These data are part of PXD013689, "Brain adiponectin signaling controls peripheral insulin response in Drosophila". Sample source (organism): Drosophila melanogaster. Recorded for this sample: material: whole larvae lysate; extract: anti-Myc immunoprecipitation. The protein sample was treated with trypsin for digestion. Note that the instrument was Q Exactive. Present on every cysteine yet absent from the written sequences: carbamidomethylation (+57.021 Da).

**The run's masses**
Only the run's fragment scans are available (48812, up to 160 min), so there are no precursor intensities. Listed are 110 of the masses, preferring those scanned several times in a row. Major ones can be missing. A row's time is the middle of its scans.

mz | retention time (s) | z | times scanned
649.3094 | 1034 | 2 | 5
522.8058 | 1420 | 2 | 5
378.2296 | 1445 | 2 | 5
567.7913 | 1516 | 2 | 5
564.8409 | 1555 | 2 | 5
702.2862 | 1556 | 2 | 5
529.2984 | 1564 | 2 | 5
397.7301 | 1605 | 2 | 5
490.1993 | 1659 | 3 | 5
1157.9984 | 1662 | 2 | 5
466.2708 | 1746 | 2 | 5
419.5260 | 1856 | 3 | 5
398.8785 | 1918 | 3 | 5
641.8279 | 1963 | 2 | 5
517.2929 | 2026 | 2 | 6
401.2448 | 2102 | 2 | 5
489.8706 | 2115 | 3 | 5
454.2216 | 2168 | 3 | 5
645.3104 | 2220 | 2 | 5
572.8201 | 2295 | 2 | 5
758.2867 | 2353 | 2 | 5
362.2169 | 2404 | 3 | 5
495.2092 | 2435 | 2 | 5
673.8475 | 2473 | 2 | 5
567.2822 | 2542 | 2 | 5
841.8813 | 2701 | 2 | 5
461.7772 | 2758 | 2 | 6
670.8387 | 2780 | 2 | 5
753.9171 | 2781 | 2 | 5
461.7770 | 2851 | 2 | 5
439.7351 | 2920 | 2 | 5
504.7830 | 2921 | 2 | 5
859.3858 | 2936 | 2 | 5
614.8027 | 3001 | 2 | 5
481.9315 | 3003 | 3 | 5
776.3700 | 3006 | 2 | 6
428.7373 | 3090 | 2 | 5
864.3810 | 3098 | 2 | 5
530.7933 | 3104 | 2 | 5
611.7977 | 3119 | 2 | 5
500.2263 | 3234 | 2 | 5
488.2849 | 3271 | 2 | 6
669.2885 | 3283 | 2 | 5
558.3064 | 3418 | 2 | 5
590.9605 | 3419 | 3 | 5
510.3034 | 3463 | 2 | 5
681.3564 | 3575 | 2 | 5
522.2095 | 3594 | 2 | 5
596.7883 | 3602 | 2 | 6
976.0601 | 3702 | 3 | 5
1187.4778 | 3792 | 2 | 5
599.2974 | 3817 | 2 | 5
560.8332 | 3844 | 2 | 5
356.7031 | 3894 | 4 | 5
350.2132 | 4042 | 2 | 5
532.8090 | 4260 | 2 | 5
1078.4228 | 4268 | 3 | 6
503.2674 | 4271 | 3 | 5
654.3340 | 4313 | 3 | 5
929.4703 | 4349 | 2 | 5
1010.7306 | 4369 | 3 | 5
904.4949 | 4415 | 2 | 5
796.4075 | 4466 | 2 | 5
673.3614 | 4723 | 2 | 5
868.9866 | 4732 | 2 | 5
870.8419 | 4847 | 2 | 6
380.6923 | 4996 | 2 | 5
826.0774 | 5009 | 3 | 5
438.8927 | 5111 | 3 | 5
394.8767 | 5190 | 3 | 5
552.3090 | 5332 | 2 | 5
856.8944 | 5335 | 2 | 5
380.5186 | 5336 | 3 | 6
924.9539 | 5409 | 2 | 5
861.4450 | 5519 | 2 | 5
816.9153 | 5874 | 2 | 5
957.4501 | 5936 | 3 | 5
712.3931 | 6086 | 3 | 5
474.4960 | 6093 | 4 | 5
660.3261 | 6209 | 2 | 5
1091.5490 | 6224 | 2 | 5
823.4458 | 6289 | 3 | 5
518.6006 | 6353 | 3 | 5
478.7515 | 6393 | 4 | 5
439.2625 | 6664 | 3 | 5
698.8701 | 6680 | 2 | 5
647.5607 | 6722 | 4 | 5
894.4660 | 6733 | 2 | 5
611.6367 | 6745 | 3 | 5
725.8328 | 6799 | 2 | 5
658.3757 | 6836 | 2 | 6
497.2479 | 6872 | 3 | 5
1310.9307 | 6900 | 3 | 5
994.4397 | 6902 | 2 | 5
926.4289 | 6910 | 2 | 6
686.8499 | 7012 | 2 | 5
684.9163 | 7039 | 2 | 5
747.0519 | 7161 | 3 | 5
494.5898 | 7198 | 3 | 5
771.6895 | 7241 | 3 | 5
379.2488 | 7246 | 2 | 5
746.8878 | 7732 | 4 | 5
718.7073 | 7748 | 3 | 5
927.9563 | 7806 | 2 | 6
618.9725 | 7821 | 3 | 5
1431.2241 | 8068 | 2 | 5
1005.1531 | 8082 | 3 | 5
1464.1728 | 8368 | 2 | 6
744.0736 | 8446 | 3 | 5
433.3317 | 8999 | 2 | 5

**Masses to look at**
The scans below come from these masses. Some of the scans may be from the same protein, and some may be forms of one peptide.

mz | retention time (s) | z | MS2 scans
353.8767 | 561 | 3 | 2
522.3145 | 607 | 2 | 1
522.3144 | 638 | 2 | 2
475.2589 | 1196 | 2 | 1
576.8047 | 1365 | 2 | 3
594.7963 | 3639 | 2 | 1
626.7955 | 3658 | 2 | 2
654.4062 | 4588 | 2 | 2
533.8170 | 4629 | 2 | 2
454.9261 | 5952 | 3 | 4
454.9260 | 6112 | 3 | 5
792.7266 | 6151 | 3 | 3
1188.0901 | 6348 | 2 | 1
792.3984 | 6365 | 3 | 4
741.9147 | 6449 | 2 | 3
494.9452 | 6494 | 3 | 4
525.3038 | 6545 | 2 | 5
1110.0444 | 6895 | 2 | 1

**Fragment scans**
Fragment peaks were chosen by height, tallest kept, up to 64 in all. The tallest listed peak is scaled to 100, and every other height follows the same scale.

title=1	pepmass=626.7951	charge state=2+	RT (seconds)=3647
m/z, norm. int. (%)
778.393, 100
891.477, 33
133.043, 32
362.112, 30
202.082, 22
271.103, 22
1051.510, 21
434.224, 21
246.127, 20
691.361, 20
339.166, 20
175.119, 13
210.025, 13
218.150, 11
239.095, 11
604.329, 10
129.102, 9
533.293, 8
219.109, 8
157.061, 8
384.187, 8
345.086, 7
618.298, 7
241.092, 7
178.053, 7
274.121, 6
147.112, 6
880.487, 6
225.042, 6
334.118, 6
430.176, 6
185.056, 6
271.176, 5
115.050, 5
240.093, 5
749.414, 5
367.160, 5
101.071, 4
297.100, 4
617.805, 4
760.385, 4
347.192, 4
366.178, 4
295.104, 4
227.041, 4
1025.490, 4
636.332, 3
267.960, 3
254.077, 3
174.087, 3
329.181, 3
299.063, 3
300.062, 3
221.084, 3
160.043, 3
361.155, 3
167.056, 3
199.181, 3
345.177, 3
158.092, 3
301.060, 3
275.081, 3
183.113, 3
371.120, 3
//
Proposed peptide: SNCISSAVSEAK (prob. 99%)
Protein: FI10917p (CG5084-RA, B9EQW8)
Assigned peaks:
- y8, 778.39
- y9, 891.48
- immonium C(cam), 133.04
- b3, 362.11
- b2, 202.08
- y10, 1051.51
- y4, 434.22
- int(CI-CO), 246.13
- y7, 691.36
- y2, 218.15
- y6, 604.33
- y1-H2O, 129.10
- y5, 533.29
- b3-NH3, 345.09
- int(CI), 274.12
- y1, 147.11
- a3, 334.12
- b2-NH3, 185.06
- y8-H2O, 760.39
- y3, 347.19
- a2, 174.09
- y3-H2O, 329.18
- int(CIS), 361.16
- int(SSAV), 345.18
- int(NC), 275.08

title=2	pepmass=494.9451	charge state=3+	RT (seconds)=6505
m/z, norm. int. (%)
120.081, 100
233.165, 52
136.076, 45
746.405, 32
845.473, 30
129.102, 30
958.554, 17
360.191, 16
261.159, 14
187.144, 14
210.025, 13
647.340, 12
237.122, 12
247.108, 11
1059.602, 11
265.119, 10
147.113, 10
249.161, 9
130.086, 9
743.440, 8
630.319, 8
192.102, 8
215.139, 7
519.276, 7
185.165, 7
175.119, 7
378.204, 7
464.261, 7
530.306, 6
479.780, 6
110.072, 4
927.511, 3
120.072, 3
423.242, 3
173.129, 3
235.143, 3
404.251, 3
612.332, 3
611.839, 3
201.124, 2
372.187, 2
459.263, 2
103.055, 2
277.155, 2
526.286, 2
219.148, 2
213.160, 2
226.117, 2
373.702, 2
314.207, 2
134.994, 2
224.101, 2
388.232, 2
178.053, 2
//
Proposed peptide: FLYTLVVQDKEK (prob. 99%)
Protein: Large ribosomal subunit protein eL38 (RpL38, Q9W5N2)
Assigned peaks:
- immonium F, 120.08
- a2, 233.17
- immonium Y, 136.08
- y6, 746.41
- y7, 845.47
- y1-H2O, 129.10
- y8, 958.55
- int(LYT-H2O), 360.19
- b2, 261.16
- int(TL-CO), 187.14
- y5, 647.34
- int(YT-CO), 237.12
- int(YT-H2O), 247.11
- y9, 1059.60
- int(YT), 265.12
- y1, 147.11
- int(LY-CO), 249.16
- y1-NH3, 130.09
- int(TL), 215.14
- y4, 519.28
- int(LV-CO), 185.17
- int(LYT), 378.20
- y9^2+, 530.31
- y8^2+, 479.78
- y7^2+, 423.24
- y3, 404.25
- y10^2+, 611.84
- int(QDK), 372.19
- int(LY), 277.16
- int(LV), 213.16
- y6^2+, 373.70
- int(TLV), 314.21

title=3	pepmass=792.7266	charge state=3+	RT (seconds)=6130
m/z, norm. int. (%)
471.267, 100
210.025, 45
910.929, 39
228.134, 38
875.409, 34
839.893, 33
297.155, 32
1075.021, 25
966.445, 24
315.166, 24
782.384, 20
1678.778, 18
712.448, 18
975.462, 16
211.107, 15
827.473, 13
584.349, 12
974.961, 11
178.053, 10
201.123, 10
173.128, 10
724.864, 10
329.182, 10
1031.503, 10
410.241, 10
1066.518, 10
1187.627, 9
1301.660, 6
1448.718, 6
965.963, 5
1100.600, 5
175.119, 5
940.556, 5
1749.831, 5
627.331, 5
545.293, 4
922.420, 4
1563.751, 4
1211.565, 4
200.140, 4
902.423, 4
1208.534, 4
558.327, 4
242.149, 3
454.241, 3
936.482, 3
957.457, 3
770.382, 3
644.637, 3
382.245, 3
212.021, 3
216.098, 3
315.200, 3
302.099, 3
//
Proposed peptide: VQSIQAAN[+0.9840]DFNSCLDKIPAQR (prob. 99%)
Protein: FI10917p (CG5084-RA, B9EQW8)
Assigned peaks:
- y4, 471.27
- y16^2+, 910.93
- b2, 228.13
- y15^2+, 875.41
- y14^2+, 839.89
- b3-H2O, 297.16
- y19^2+, 1075.02
- y17-NH3^2+, 966.45
- b3, 315.17
- y13^2+, 782.38
- y14, 1678.78
- y6, 712.45
- y17^2+ isotope, 975.46
- b2-NH3, 211.11
- y7, 827.47
- y5, 584.35
- y17^2+, 974.96
- int(SI), 201.12
- int(SI-CO), 173.13
- y12^2+, 724.86
- int(QSI), 329.18
- y18^2+, 1031.50
- b4-H2O, 410.24
- y19-NH3^2+, 1066.52
- y10, 1187.63
- y11, 1301.66
- y12, 1448.72
- y17-H2O^2+, 965.96
- y9, 1100.60
- y1, 175.12
- y8, 940.56
- y15, 1749.83
- y13, 1563.75
- a2, 200.14
- y16-NH3^2+, 902.42
- int(IQ), 242.15
- y4-NH3, 454.24
- int(QS), 216.10
- int(AN[+0.9840]D), 302.10

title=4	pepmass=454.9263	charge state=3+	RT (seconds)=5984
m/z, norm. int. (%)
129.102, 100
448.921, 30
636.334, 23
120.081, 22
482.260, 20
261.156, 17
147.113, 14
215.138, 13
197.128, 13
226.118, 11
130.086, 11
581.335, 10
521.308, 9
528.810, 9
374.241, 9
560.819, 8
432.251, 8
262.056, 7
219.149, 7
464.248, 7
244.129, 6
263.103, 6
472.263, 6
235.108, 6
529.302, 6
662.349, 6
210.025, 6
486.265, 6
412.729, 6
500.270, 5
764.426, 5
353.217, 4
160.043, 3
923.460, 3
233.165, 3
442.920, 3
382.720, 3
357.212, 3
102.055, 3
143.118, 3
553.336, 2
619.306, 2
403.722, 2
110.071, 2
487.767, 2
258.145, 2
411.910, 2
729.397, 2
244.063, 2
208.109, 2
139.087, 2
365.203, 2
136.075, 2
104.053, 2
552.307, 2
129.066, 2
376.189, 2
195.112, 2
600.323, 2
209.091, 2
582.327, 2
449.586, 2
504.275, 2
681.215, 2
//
Proposed peptide: EIKEVKDFLNK (prob. 99%)
Protein: Large ribosomal subunit protein eL38 (RpL38, Q9W5N2)
Assigned peaks:
- y1-H2O, 129.10
- parent-H2O^3+, 448.92
- y5, 636.33
- immonium F, 120.08
- b4-H2O, 482.26
- y2, 261.16
- y1, 147.11
- a2, 215.14
- y1-NH3, 130.09
- b5-H2O, 581.34
- y4, 521.31
- y3, 374.24
- y9^2+, 560.82
- y7^2+, 432.25
- y2-NH3, 244.13
- int(DF), 263.10
- int(DF-CO), 235.11
- b8-H2O^2+, 486.27
- b7-H2O^2+, 412.73
- b4, 500.27
- y6, 764.43
- b3-H2O, 353.22
- y6^2+, 382.72
- y3-NH3, 357.21
- a1, 102.06
- y5-NH3, 619.31
- y8-H2O^2+, 487.77
- int(KE), 258.15
- y10^3+, 411.91
- y9-NH3^2+, 552.31
- int(DFL), 376.19
- b10-NH3^2+, 600.32
- y4-NH3, 504.28

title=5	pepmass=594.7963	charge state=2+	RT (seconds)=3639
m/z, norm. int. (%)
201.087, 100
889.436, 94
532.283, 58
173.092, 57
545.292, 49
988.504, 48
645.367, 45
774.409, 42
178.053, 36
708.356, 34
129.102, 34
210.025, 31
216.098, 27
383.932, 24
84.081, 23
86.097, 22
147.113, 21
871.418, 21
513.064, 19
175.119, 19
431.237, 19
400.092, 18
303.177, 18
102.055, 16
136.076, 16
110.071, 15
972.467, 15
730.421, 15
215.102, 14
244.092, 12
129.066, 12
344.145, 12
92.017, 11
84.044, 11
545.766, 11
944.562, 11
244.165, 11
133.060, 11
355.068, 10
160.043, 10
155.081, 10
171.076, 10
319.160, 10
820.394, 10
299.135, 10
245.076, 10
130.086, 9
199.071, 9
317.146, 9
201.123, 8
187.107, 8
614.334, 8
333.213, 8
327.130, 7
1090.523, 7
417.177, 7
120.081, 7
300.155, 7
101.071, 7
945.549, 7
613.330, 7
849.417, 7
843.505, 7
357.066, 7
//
Proposed peptide: AEVDELTQQR (prob. 99%)
Protein: LP10887p (CG11911, Q8MQQ2)
Assigned peaks:
- b2, 201.09
- y7, 889.44
- y4, 532.28
- a2, 173.09
- y8, 988.50
- y5, 645.37
- y6, 774.41
- immonium L/I, 86.10
- y7-H2O, 871.42
- y1, 175.12
- y3, 431.24
- y2, 303.18
- immonium E, 102.06
- int(VD), 215.10
- int(EVD), 344.15
- immonium E-H2O, 84.04
- int(DE), 245.08
- int(VD-CO), 187.11
- b3, 300.16
- immonium Q, 101.07

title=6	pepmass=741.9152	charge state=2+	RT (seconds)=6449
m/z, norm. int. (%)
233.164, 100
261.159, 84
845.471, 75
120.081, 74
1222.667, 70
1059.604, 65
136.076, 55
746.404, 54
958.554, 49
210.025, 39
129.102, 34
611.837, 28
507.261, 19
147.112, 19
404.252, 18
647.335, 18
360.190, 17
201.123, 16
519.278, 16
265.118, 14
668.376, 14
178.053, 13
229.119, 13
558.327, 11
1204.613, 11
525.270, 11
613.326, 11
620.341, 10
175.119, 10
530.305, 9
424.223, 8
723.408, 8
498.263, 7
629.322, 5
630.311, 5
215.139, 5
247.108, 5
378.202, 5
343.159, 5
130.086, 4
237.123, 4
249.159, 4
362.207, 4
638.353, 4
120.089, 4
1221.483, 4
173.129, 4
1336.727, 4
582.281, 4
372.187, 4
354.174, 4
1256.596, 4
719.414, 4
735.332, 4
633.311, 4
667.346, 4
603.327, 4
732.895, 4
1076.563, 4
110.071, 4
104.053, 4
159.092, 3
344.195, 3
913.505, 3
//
Same neutral mass as scan 2, in a different charge state. Recurring here: scan 2's y4, y5, y6, y7, y8, y9, y9^2+ and y10^2+.
Proposed peptide: FLYTLVVQDKEK (prob. 99%)
Protein: Large ribosomal subunit protein eL38 (RpL38, Q9W5N2)
Assigned peaks:
- a2, 233.16
- b2, 261.16
- y7, 845.47
- immonium F, 120.08
- y10, 1222.67
- y9, 1059.60
- immonium Y, 136.08
- y6, 746.40
- y8, 958.55
- y1-H2O, 129.10
- y10^2+, 611.84
- b4-H2O, 507.26
- y1, 147.11
- y3, 404.25
- y5, 647.34
- int(LYT-H2O), 360.19
- y4, 519.28
- int(YT), 265.12
- y11^2+, 668.38
- b4, 525.27
- b5-H2O, 620.34
- y9^2+, 530.31
- b3, 424.22
- y5-H2O, 629.32
- y5-NH3, 630.31
- int(TL), 215.14
- int(YT-H2O), 247.11
- int(LYT), 378.20
- int(VQD), 343.16
- y1-NH3, 130.09
- int(YT-CO), 237.12
- b5, 638.35
- int(QDK), 372.19
- b6-H2O, 719.41
- y10-NH3^2+, 603.33

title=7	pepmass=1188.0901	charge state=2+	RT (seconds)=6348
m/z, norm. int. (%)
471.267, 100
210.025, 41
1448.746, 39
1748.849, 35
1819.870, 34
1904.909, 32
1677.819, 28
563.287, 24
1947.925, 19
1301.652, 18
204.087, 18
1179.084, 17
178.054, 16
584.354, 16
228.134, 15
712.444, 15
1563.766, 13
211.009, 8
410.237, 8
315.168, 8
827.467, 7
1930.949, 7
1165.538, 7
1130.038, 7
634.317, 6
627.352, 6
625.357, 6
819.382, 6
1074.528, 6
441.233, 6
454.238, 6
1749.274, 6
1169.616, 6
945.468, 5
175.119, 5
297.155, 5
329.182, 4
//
Relative to scan 3, the neutral mass is about 0.99 Da lighter. The peaks in common include that scan's y1, y4, y5, y6, y7, y11, y12 and y13. Moved by the same mass: scan 3's y14 to 1677.82, y15 to 1748.85.
Proposed peptide: VQSIQAANDFNSCLDKIPAQR (prob. 99%)
Protein: FI10917p (CG5084-RA, B9EQW8)
Assigned peaks:
- y4, 471.27
- y12, 1448.75
- y15, 1748.85
- y16, 1819.87
- b17, 1904.91
- y14, 1677.82
- y17, 1947.93
- y11, 1301.65
- parent-H2O^2+, 1179.08
- y5, 584.35
- b2, 228.13
- y6, 712.44
- y13, 1563.77
- b4-H2O, 410.24
- b3, 315.17
- y7, 827.47
- y20-NH3^2+, 1130.04
- b6, 627.35
- b10, 1074.53
- y4-NH3, 454.24
- y10-H2O, 1169.62
- y1, 175.12
- b3-H2O, 297.16
- int(QSI), 329.18

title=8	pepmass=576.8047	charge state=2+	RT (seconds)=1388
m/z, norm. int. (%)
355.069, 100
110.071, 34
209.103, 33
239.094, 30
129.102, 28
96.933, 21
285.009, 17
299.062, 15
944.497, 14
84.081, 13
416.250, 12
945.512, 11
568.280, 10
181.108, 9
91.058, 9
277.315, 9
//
Proposed peptide: HAASAPTTPTAK (prob. 60%); or something else (prob. 40%)
Protein: Ciz1 zinc finger protein, isoform A (Ciz1, Q9VT61), if the peptide is right
Assigned peaks:
- immonium H, 110.07
- b2, 209.10
- y1-H2O, 129.10
- y10, 944.50
- immonium K-NH3, 84.08
- y4, 416.25
- parent-NH3^2+, 568.28
- a2, 181.11

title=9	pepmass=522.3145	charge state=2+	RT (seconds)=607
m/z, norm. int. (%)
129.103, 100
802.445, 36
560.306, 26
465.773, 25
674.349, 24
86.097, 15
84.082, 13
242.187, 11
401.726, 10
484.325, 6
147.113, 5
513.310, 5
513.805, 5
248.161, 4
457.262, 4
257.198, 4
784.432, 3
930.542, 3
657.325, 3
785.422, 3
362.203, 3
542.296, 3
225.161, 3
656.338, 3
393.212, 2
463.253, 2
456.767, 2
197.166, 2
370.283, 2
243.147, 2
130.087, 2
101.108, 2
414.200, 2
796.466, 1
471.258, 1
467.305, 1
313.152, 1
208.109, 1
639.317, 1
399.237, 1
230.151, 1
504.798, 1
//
Proposed peptide: IKKNPTNTK (prob. 99%)
Protein: Large ribosomal subunit protein eL38 (RpL38, Q9W5N2)
Assigned peaks:
- y1-H2O, 129.10
- y7, 802.45
- y5, 560.31
- y8^2+, 465.77
- y6, 674.35
- immonium L/I, 86.10
- immonium K-NH3, 84.08
- b2, 242.19
- y7^2+, 401.73
- b4, 484.33
- y1, 147.11
- parent-H2O^2+, 513.31
- parent-NH3^2+, 513.81
- y2, 248.16
- y8-NH3^2+, 457.26
- int(KK), 257.20
- y7-H2O, 784.43
- y8, 930.54
- y6-NH3, 657.33
- y7-NH3, 785.42
- y3, 362.20
- y5-H2O, 542.30
- b2-NH3, 225.16
- y6-H2O, 656.34
- y7-NH3^2+, 393.21
- y4, 463.25
- y8-H2O^2+, 456.77
- b3, 370.28
- int(KN), 243.15
- y1-NH3, 130.09
- immonium K, 101.11
- int(PTNT), 414.20
- b7, 796.47
- int(NPT), 313.15
- y2-H2O, 230.15

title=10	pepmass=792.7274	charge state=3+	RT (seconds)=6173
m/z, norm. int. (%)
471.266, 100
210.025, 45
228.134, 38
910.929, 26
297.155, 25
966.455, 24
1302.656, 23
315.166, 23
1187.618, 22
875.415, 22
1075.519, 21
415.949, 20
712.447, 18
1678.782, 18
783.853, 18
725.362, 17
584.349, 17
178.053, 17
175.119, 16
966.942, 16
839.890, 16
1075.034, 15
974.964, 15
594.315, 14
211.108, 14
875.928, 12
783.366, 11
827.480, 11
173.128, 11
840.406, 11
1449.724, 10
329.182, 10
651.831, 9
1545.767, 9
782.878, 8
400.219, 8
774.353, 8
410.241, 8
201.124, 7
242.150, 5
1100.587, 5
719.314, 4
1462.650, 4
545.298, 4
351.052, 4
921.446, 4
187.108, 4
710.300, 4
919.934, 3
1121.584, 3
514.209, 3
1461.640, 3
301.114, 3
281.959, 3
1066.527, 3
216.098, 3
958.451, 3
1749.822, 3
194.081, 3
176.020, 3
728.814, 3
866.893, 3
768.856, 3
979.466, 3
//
The same precursor as scan 3. A modification may sit on another residue here, which would move the fragments between the two sites. The peaks in common include scan 3's y10, y14, y14^2+, y15, y15^2+, y16^2+, y17^2+ and y19^2+.
Proposed peptide: VQSIQAANDFN[+0.9840]SCLDKIPAQR (prob. 99%)
Protein: FI10917p (CG5084-RA, B9EQW8)
Assigned peaks:
- y4, 471.27
- b2, 228.13
- y16^2+, 910.93
- b3-H2O, 297.16
- y17-NH3^2+, 966.46
- y11, 1302.66
- b3, 315.17
- y10, 1187.62
- y15^2+, 875.42
- y6, 712.45
- y14, 1678.78
- y12^2+, 725.36
- y5, 584.35
- y1, 175.12
- y14^2+, 839.89
- y19^2+, 1075.03
- y17^2+, 974.96
- y10^2+, 594.32
- b2-NH3, 211.11
- y7, 827.48
- int(SI-CO), 173.13
- y12, 1449.72
- int(QSI), 329.18
- y11^2+, 651.83
- y13^2+, 782.88
- int(SIQA), 400.22
- y13-NH3^2+, 774.35
- b4-H2O, 410.24
- int(SI), 201.12
- int(IQ), 242.15
- y9, 1100.59
- int(AND), 301.11
- int(QS), 216.10
- y15, 1749.82
- y15-NH3^2+, 866.89

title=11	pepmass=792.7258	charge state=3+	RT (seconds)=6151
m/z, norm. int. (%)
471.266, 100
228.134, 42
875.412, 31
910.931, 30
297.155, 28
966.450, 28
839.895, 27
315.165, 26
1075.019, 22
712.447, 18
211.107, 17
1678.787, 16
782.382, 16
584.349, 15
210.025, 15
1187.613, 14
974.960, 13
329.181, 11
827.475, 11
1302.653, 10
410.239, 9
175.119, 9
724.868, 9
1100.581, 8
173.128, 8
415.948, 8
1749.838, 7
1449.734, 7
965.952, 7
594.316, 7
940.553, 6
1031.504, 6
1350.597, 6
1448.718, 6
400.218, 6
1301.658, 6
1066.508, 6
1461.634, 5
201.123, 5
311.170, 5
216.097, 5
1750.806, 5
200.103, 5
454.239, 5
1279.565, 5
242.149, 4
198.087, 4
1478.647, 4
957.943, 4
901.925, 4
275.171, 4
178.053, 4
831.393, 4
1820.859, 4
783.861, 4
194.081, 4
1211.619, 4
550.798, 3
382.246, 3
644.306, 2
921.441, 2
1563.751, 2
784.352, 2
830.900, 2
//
The same precursor as scan 3 and at about the same time. Shared peaks include scan 3's y14, y14^2+, y15, y15^2+, y16^2+, y17^2+, y18^2+ and y19^2+.
Proposed peptide: VQSIQAAN[+0.9840]DFNSCLDKIPAQR (prob. 99%)
Protein: FI10917p (CG5084-RA, B9EQW8)
Assigned peaks:
- y4, 471.27
- b2, 228.13
- y15^2+, 875.41
- y16^2+, 910.93
- b3-H2O, 297.16
- y17-NH3^2+, 966.45
- y14^2+, 839.90
- b3, 315.17
- y19^2+, 1075.02
- y6, 712.45
- b2-NH3, 211.11
- y14, 1678.79
- y13^2+, 782.38
- y5, 584.35
- y10, 1187.61
- y17^2+, 974.96
- int(QSI), 329.18
- y7, 827.48
- b4-H2O, 410.24
- y1, 175.12
- y12^2+, 724.87
- y9, 1100.58
- int(SI-CO), 173.13
- y15, 1749.84
- y17-H2O^2+, 965.95
- y10^2+, 594.32
- y8, 940.55
- y18^2+, 1031.50
- y12, 1448.72
- int(SIQA), 400.22
- y11, 1301.66
- y19-NH3^2+, 1066.51
- int(SI), 201.12
- int(QSI-H2O), 311.17
- int(QS), 216.10
- int(QA), 200.10
- y4-NH3, 454.24
- int(IQ), 242.15
- int(QS-H2O), 198.09
- y16-H2O^2+, 901.93
- y16, 1820.86
- y9^2+, 550.80
- y13, 1563.75
- y14-H2O^2+, 830.90

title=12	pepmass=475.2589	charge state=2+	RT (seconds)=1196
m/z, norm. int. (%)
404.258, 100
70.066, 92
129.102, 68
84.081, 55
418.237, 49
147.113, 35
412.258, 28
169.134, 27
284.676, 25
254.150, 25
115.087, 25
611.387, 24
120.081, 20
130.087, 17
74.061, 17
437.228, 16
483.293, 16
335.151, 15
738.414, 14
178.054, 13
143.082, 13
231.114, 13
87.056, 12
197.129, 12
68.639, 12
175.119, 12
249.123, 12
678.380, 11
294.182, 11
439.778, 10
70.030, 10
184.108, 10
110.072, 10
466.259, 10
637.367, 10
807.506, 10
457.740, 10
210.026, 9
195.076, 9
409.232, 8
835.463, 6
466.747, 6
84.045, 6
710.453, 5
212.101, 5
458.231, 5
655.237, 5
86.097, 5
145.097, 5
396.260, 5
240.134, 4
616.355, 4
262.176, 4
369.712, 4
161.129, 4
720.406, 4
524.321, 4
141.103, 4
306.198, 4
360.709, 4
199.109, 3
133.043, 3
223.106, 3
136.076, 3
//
Proposed peptide: NPTNTKFK (prob. 99%)
Protein: Large ribosomal subunit protein eL38 (RpL38, Q9W5N2)
Assigned peaks:
- immonium P, 70.07
- y1-H2O, 129.10
- immonium K-NH3, 84.08
- y7^2+, 418.24
- y1, 147.11
- immonium F, 120.08
- y1-NH3, 130.09
- immonium T, 74.06
- y6, 738.41
- a1, 87.06
- y2, 294.18
- a2, 184.11
- parent-H2O^2+, 466.26
- y5, 637.37
- b2-NH3, 195.08
- y7-H2O^2+, 409.23
- y7, 835.46
- parent-NH3^2+, 466.75
- b2, 212.10
- y6^2+, 369.71
- y6-H2O, 720.41
- y6-H2O^2+, 360.71

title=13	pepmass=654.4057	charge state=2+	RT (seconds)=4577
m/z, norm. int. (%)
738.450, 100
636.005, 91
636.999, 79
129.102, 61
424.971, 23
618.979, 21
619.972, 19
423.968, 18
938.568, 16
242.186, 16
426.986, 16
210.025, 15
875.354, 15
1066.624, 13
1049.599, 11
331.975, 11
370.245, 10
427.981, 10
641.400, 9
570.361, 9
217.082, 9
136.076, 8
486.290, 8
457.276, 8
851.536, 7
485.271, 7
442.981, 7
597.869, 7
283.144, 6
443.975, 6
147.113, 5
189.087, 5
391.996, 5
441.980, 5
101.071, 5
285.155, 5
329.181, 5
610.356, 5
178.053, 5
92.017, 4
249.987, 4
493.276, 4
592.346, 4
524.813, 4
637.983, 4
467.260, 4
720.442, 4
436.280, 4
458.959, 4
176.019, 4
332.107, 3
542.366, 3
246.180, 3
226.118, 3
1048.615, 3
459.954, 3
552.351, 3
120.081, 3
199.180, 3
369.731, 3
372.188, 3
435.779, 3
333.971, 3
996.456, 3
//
Proposed peptide: IKQSLPPGLQVK (prob. 99%)
Protein: Large ribosomal subunit protein eL38 (RpL38, Q9W5N2)
Assigned peaks:
- y7, 738.45
- y1-H2O, 129.10
- y9, 938.57
- b2, 242.19
- y10, 1066.62
- y10-NH3, 1049.60
- b3, 370.25
- y6, 641.40
- b5, 570.36
- b4, 457.28
- y8, 851.54
- y11^2+, 597.87
- y1, 147.11
- immonium Q, 101.07
- int(QSL), 329.18
- int(PPGLQ), 493.28
- int(PPGLQV), 592.35
- y10-H2O^2+, 524.81
- a5, 542.37
- y2, 246.18
- y10-H2O, 1048.62
- b5-H2O, 552.35
- y7^2+, 369.73

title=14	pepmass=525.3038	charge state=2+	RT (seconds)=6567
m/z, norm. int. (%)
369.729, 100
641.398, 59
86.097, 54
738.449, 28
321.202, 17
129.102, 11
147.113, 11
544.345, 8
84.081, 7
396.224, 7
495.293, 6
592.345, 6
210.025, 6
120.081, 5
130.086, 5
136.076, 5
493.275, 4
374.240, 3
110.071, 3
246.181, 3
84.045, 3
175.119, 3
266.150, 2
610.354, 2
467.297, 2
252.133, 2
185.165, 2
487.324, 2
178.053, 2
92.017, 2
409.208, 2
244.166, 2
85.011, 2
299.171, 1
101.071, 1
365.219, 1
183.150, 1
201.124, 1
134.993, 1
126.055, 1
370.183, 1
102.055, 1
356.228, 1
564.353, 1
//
Against scan 13, this peptide measures about 258.20 Da lighter. Shared peaks include that scan's y1, y2, y6, y7 and y7^2+.
Proposed peptide: [-17.0265]-QSLPPGLQVK (prob. 99%)
Protein: Large ribosomal subunit protein eL38 (RpL38, Q9W5N2)
Assigned peaks:
- y7^2+, 369.73
- y6, 641.40
- immonium L/I, 86.10
- y7, 738.45
- y6^2+, 321.20
- y1-H2O, 129.10
- y1, 147.11
- y5, 544.35
- immonium K-NH3, 84.08
- int(PGLQ), 396.22
- int(PGLQV), 495.29
- int(PPGLQV), 592.35
- y1-NH3, 130.09
- int(PPGLQ), 493.28
- y3, 374.24
- y2, 246.18
- a1, 84.05
- int(PPG), 252.13
- y4, 487.32
- b4, 409.21
- int(GLQ), 299.17
- immonium Q, 101.07
- int(LPPG), 365.22
- int(SL), 201.12
- y3-H2O, 356.23

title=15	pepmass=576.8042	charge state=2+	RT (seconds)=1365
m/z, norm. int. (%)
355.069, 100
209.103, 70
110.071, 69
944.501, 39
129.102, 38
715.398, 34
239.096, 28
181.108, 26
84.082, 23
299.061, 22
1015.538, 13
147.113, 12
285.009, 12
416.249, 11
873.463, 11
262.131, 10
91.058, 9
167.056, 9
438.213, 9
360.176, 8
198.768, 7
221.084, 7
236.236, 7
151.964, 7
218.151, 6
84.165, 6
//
Proposed peptide: HAASAPTTPTAK (prob. 99%)
Protein: Ciz1 zinc finger protein, isoform A (Ciz1, Q9VT61)
Assigned peaks:
- b2, 209.10
- immonium H, 110.07
- y10, 944.50
- y1-H2O, 129.10
- y7, 715.40
- a2, 181.11
- immonium K-NH3, 84.08
- y11, 1015.54
- y1, 147.11
- y4, 416.25
- y9, 873.46
- b3-H2O, 262.13
- b5, 438.21
- b8-H2O^2+, 360.18
- y2, 218.15

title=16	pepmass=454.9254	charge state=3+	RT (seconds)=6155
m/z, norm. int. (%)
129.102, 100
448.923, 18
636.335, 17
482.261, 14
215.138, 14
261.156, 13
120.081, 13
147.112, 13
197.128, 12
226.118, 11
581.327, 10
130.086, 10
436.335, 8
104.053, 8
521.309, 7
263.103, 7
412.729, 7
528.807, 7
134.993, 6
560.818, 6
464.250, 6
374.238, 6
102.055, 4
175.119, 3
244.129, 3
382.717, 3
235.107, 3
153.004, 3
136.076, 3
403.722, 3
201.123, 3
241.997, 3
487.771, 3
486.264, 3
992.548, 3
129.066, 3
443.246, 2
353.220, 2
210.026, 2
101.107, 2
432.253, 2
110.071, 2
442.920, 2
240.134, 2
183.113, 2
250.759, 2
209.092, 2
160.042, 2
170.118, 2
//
The same precursor as scan 4, but 3 min later. Shared peaks include scan 4's y1, y2, y3, y4, y5, y6^2+, y7^2+ and y9^2+.
Proposed peptide: EIKEVKDFLNK (prob. 99%)
Protein: Large ribosomal subunit protein eL38 (RpL38, Q9W5N2)
Assigned peaks:
- y1-H2O, 129.10
- parent-H2O^3+, 448.92
- y5, 636.34
- b4-H2O, 482.26
- a2, 215.14
- y2, 261.16
- immonium F, 120.08
- y1, 147.11
- b5-H2O, 581.33
- y1-NH3, 130.09
- y4, 521.31
- int(DF), 263.10
- b7-H2O^2+, 412.73
- y9^2+, 560.82
- y3, 374.24
- a1, 102.06
- y2-NH3, 244.13
- y6^2+, 382.72
- int(DF-CO), 235.11
- y8-H2O^2+, 487.77
- b8-H2O^2+, 486.26
- y8, 992.55
- b3-H2O, 353.22
- immonium K, 101.11
- y7^2+, 432.25

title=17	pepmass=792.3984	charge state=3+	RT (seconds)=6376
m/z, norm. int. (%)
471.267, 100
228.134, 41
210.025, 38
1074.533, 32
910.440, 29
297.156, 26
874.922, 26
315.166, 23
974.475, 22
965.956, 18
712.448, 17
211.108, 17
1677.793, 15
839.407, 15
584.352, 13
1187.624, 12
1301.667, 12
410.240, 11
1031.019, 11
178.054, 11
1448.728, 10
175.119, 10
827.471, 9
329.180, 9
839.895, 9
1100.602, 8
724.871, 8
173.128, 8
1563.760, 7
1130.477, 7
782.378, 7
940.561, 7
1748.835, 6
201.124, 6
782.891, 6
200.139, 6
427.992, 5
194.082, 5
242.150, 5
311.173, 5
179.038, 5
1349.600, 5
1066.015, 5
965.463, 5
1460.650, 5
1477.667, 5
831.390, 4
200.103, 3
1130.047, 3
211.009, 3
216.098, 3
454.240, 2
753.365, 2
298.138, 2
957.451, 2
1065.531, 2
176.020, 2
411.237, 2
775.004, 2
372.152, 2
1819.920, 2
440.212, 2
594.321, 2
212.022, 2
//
The same neutral mass as scan 7, at another charge and at about the same time. Shared peaks include scan 7's y5, y6, y7, y11, y12, y13, y14 and y15.
Proposed peptide: VQSIQAANDFNSCLDKIPAQR (prob. 99%)
Protein: FI10917p (CG5084-RA, B9EQW8)
Assigned peaks:
- y4, 471.27
- b2, 228.13
- b10, 1074.53
- y16^2+, 910.44
- b3-H2O, 297.16
- y15^2+, 874.92
- b3, 315.17
- y17^2+, 974.48
- y17-NH3^2+, 965.96
- y6, 712.45
- b2-NH3, 211.11
- y14, 1677.79
- y14^2+, 839.41
- y5, 584.35
- y10, 1187.62
- y11, 1301.67
- b4-H2O, 410.24
- y18^2+, 1031.02
- y12, 1448.73
- y1, 175.12
- y7, 827.47
- int(QSI), 329.18
- y9, 1100.60
- y12^2+, 724.87
- int(SI-CO), 173.13
- y13, 1563.76
- y13^2+, 782.38
- y8, 940.56
- y15, 1748.84
- int(SI), 201.12
- a2, 200.14
- int(IQ), 242.15
- int(QSI-H2O), 311.17
- y19-NH3^2+, 1066.02
- y17-H2O^2+, 965.46
- int(QA), 200.10
- y20-NH3^2+, 1130.05
- int(QS), 216.10
- y4-NH3, 454.24
- b3-NH3, 298.14
- y19-H2O^2+, 1065.53
- int(AAND), 372.15
- y10^2+, 594.32

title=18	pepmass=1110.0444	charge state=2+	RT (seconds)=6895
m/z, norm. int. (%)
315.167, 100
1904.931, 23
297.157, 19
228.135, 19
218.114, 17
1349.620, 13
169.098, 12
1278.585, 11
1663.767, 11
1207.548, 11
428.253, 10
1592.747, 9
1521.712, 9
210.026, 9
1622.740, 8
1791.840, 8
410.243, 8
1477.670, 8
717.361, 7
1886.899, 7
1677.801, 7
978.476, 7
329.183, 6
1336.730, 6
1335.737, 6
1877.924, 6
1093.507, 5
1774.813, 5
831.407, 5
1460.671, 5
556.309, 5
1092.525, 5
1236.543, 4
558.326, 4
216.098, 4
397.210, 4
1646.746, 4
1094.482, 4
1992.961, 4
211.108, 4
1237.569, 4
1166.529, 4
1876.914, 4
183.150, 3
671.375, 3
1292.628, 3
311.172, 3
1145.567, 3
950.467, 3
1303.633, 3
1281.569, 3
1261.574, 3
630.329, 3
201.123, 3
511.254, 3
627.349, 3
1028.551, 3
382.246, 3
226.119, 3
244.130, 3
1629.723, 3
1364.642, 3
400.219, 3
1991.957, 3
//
Compared with scan 7, the neutral mass is about 156.09 Da lighter. Shared peaks include that scan's b2, b3, b6 and b17. Moved by the same mass: that scan's y7 to 671.38 (y6 here), y11 to 1145.57 (y10 here), y12 to 1292.63 (y11 here), y14 to 1521.71 (y13 here), y15 to 1592.75 (y14 here).
Proposed peptide: VQSIQAANDFNSCLDKIPAQ (prob. 98%)
Protein: FI10917p (CG5084-RA, B9EQW8)
Assigned peaks:
- b3, 315.17
- b17, 1904.93
- b3-H2O, 297.16
- b2, 228.14
- y2, 218.11
- int(PA), 169.10
- b4, 428.25
- y14, 1592.75
- y13, 1521.71
- b16, 1791.84
- b4-H2O, 410.24
- b17-H2O, 1886.90
- int(QSI), 329.18
- b16-NH3, 1774.81
- b5, 556.31
- int(QS), 216.10
- y15-NH3, 1646.75
- y18 isotope, 1992.96
- b2-NH3, 211.11
- y6, 671.38
- y11, 1292.63
- int(QSI-H2O), 311.17
- y10, 1145.57
- int(SI), 201.12
- b6, 627.35
- int(DK), 244.13
- int(SIQA), 400.22
- y18, 1991.96

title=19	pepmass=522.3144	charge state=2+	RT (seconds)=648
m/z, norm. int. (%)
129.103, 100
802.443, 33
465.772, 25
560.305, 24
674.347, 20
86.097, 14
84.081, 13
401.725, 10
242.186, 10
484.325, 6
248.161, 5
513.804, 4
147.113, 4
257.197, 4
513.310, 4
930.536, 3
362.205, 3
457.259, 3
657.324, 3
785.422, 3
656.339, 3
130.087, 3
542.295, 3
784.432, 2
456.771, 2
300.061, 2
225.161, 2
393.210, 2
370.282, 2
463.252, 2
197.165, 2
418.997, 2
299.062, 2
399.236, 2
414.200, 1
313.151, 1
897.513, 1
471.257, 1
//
The same precursor as scan 9. Shared peaks include that scan's y3, y4, y5, y6, y7, y7^2+, y8 and y8^2+.
Proposed peptide: IKKNPTNTK (prob. 99%)
Protein: Large ribosomal subunit protein eL38 (RpL38, Q9W5N2)
Assigned peaks:
- y1-H2O, 129.10
- y7, 802.44
- y8^2+, 465.77
- y5, 560.31
- y6, 674.35
- immonium L/I, 86.10
- immonium K-NH3, 84.08
- y7^2+, 401.73
- b2, 242.19
- b4, 484.33
- y2, 248.16
- parent-NH3^2+, 513.80
- y1, 147.11
- int(KK), 257.20
- parent-H2O^2+, 513.31
- y8, 930.54
- y3, 362.21
- y8-NH3^2+, 457.26
- y6-NH3, 657.32
- y7-NH3, 785.42
- y6-H2O, 656.34
- y1-NH3, 130.09
- y5-H2O, 542.30
- y7-H2O, 784.43
- y8-H2O^2+, 456.77
- b2-NH3, 225.16
- y7-NH3^2+, 393.21
- b3, 370.28
- y4, 463.25
- int(PTNT), 414.20
- int(NPT), 313.15
- b8, 897.51

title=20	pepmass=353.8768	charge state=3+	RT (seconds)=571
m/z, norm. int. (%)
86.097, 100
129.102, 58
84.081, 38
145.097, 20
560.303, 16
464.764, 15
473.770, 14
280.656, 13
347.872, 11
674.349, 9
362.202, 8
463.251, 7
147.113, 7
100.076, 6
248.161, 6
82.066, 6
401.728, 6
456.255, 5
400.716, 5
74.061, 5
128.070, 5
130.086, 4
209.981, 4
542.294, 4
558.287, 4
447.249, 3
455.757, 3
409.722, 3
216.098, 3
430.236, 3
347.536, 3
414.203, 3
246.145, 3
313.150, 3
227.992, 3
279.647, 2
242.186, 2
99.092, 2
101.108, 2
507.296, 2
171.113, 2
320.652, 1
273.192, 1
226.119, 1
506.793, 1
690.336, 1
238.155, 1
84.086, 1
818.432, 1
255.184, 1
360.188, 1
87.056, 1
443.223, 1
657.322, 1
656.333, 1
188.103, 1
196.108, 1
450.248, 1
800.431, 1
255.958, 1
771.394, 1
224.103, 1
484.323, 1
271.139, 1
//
Proposed peptide: unknown

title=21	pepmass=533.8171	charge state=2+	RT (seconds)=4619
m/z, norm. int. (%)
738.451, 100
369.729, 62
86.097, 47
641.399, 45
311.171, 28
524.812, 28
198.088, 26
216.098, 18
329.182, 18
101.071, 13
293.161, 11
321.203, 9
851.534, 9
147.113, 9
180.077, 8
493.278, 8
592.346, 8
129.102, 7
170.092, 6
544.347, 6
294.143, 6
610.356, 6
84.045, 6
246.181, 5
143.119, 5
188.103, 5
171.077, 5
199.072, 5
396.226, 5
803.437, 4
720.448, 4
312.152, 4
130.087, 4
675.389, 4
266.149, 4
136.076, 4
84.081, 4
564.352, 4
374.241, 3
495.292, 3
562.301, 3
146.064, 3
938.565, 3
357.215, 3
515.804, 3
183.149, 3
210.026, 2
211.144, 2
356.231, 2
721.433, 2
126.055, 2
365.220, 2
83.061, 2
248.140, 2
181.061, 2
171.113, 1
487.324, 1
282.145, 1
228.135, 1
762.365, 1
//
Relative to scan 14, this peptide measures about 17.03 Da heavier. Shared peaks include scan 14's y2, y3, y4, y5, y6, y6^2+, y7 and y7^2+.
Proposed peptide: QSLPPGLQVK (prob. 99%)
Protein: Large ribosomal subunit protein eL38 (RpL38, Q9W5N2)
Assigned peaks:
- y7, 738.45
- y7^2+, 369.73
- immonium L/I, 86.10
- y6, 641.40
- b3-H2O, 311.17
- parent-H2O^2+, 524.81
- b2-H2O, 198.09
- b2, 216.10
- b3, 329.18
- a1, 101.07
- y6^2+, 321.20
- y8, 851.53
- y1, 147.11
- int(PPGLQ), 493.28
- int(PPGLQV), 592.35
- y1-H2O, 129.10
- y5, 544.35
- immonium Q-NH3, 84.05
- y2, 246.18
- int(GL-CO), 143.12
- a2, 188.10
- b2-NH3, 199.07
- int(PGLQ), 396.23
- b8-H2O, 803.44
- b3-NH3, 312.15
- y1-NH3, 130.09
- b7-H2O, 675.39
- immonium K-NH3, 84.08
- y3, 374.24
- int(PGLQV), 495.29
- b6-H2O, 562.30
- y9, 938.57
- y3-NH3, 357.22
- int(LP-CO), 183.15
- int(LP), 211.14
- y3-H2O, 356.23
- int(LPPG), 365.22
- int(GL), 171.11
- y4, 487.32
- int(QV), 228.14

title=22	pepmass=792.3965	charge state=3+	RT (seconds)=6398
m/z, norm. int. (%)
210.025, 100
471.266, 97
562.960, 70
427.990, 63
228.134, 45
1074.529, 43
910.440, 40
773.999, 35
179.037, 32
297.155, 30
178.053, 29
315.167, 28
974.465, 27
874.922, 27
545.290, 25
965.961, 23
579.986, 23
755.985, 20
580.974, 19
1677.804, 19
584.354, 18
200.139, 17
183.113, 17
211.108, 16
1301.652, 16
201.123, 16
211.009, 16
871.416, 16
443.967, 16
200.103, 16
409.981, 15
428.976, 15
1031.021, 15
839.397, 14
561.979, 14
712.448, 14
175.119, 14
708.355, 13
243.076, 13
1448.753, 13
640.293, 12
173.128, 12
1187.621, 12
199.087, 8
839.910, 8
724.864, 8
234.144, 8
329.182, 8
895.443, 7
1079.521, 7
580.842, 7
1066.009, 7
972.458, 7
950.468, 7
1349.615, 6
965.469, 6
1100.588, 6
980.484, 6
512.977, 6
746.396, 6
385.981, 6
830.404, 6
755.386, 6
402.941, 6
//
Same neutral mass as scan 7, in a different charge state. The peaks in common include that scan's b10, y1, y4, y5, y6, y11, y12 and y14.
Proposed peptide: VQSIQAANDFNSCLDKIPAQR (prob. 99%)
Protein: FI10917p (CG5084-RA, B9EQW8)
Assigned peaks:
- y4, 471.27
- b2, 228.13
- b10, 1074.53
- y16^2+, 910.44
- b3-H2O, 297.16
- b3, 315.17
- y17^2+, 974.47
- y15^2+, 874.92
- y17-NH3^2+, 965.96
- y14, 1677.80
- y5, 584.35
- a2, 200.14
- int(SI-H2O), 183.11
- b2-NH3, 211.11
- y11, 1301.65
- int(SI), 201.12
- int(QA), 200.10
- y18^2+, 1031.02
- y14^2+, 839.40
- y6, 712.45
- y1, 175.12
- y12, 1448.75
- int(SI-CO), 173.13
- y10, 1187.62
- y12^2+, 724.86
- int(QSI), 329.18
- y19-NH3^2+, 1066.01
- y17-H2O^2+, 965.47
- y9, 1100.59
- y14-H2O^2+, 830.40

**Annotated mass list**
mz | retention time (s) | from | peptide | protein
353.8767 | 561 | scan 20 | unlabelled | -
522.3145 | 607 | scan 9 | IKKNPTNTK | RpL38
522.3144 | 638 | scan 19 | IKKNPTNTK | RpL38
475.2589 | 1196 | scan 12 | NPTNTKFK | RpL38
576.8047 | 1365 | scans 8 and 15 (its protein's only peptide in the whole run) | HAASAPTTPTAK | Ciz1 (rests on one peptide)
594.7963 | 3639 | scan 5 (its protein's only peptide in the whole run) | AEVDELTQQR | LP10887p (Q8MQQ2) (rests on one peptide)
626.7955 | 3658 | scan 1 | SNCISSAVSEAK | FI10917p (B9EQW8)
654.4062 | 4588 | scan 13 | IKQSLPPGLQVK | RpL38
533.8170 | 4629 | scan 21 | QSLPPGLQVK | RpL38
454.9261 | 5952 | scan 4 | EIKEVKDFLNK | RpL38
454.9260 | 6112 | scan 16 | EIKEVKDFLNK | RpL38
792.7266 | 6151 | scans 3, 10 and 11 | VQSIQAANDFN[+0.9840]SCLDKIPAQR | FI10917p (B9EQW8)
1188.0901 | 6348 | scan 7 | VQSIQAANDFNSCLDKIPAQR | FI10917p (B9EQW8)
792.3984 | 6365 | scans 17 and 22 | VQSIQAANDFNSCLDKIPAQR | FI10917p (B9EQW8)
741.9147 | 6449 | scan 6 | FLYTLVVQDKEK | RpL38
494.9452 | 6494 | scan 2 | FLYTLVVQDKEK | RpL38
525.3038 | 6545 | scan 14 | [-17.0265]-QSLPPGLQVK | RpL38
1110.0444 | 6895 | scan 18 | VQSIQAANDFNSCLDKIPAQ | FI10917p (B9EQW8)

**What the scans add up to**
- Scans 1, 3, 7, 10, 11, 17, 18 and 22: 3 peptides of FI10917p (CG5084-RA, B9EQW8). These scans cover residues 162-194 of its 235 residues.
- Scans 2, 4, 6, 9, 12, 13, 14, 16, 19 and 21: 6 peptides of Large ribosomal subunit protein eL38 (RpL38, Q9W5N2). These scans cover residues 4-14, 25-35, 41-52 and 56-67 of its 70 residues.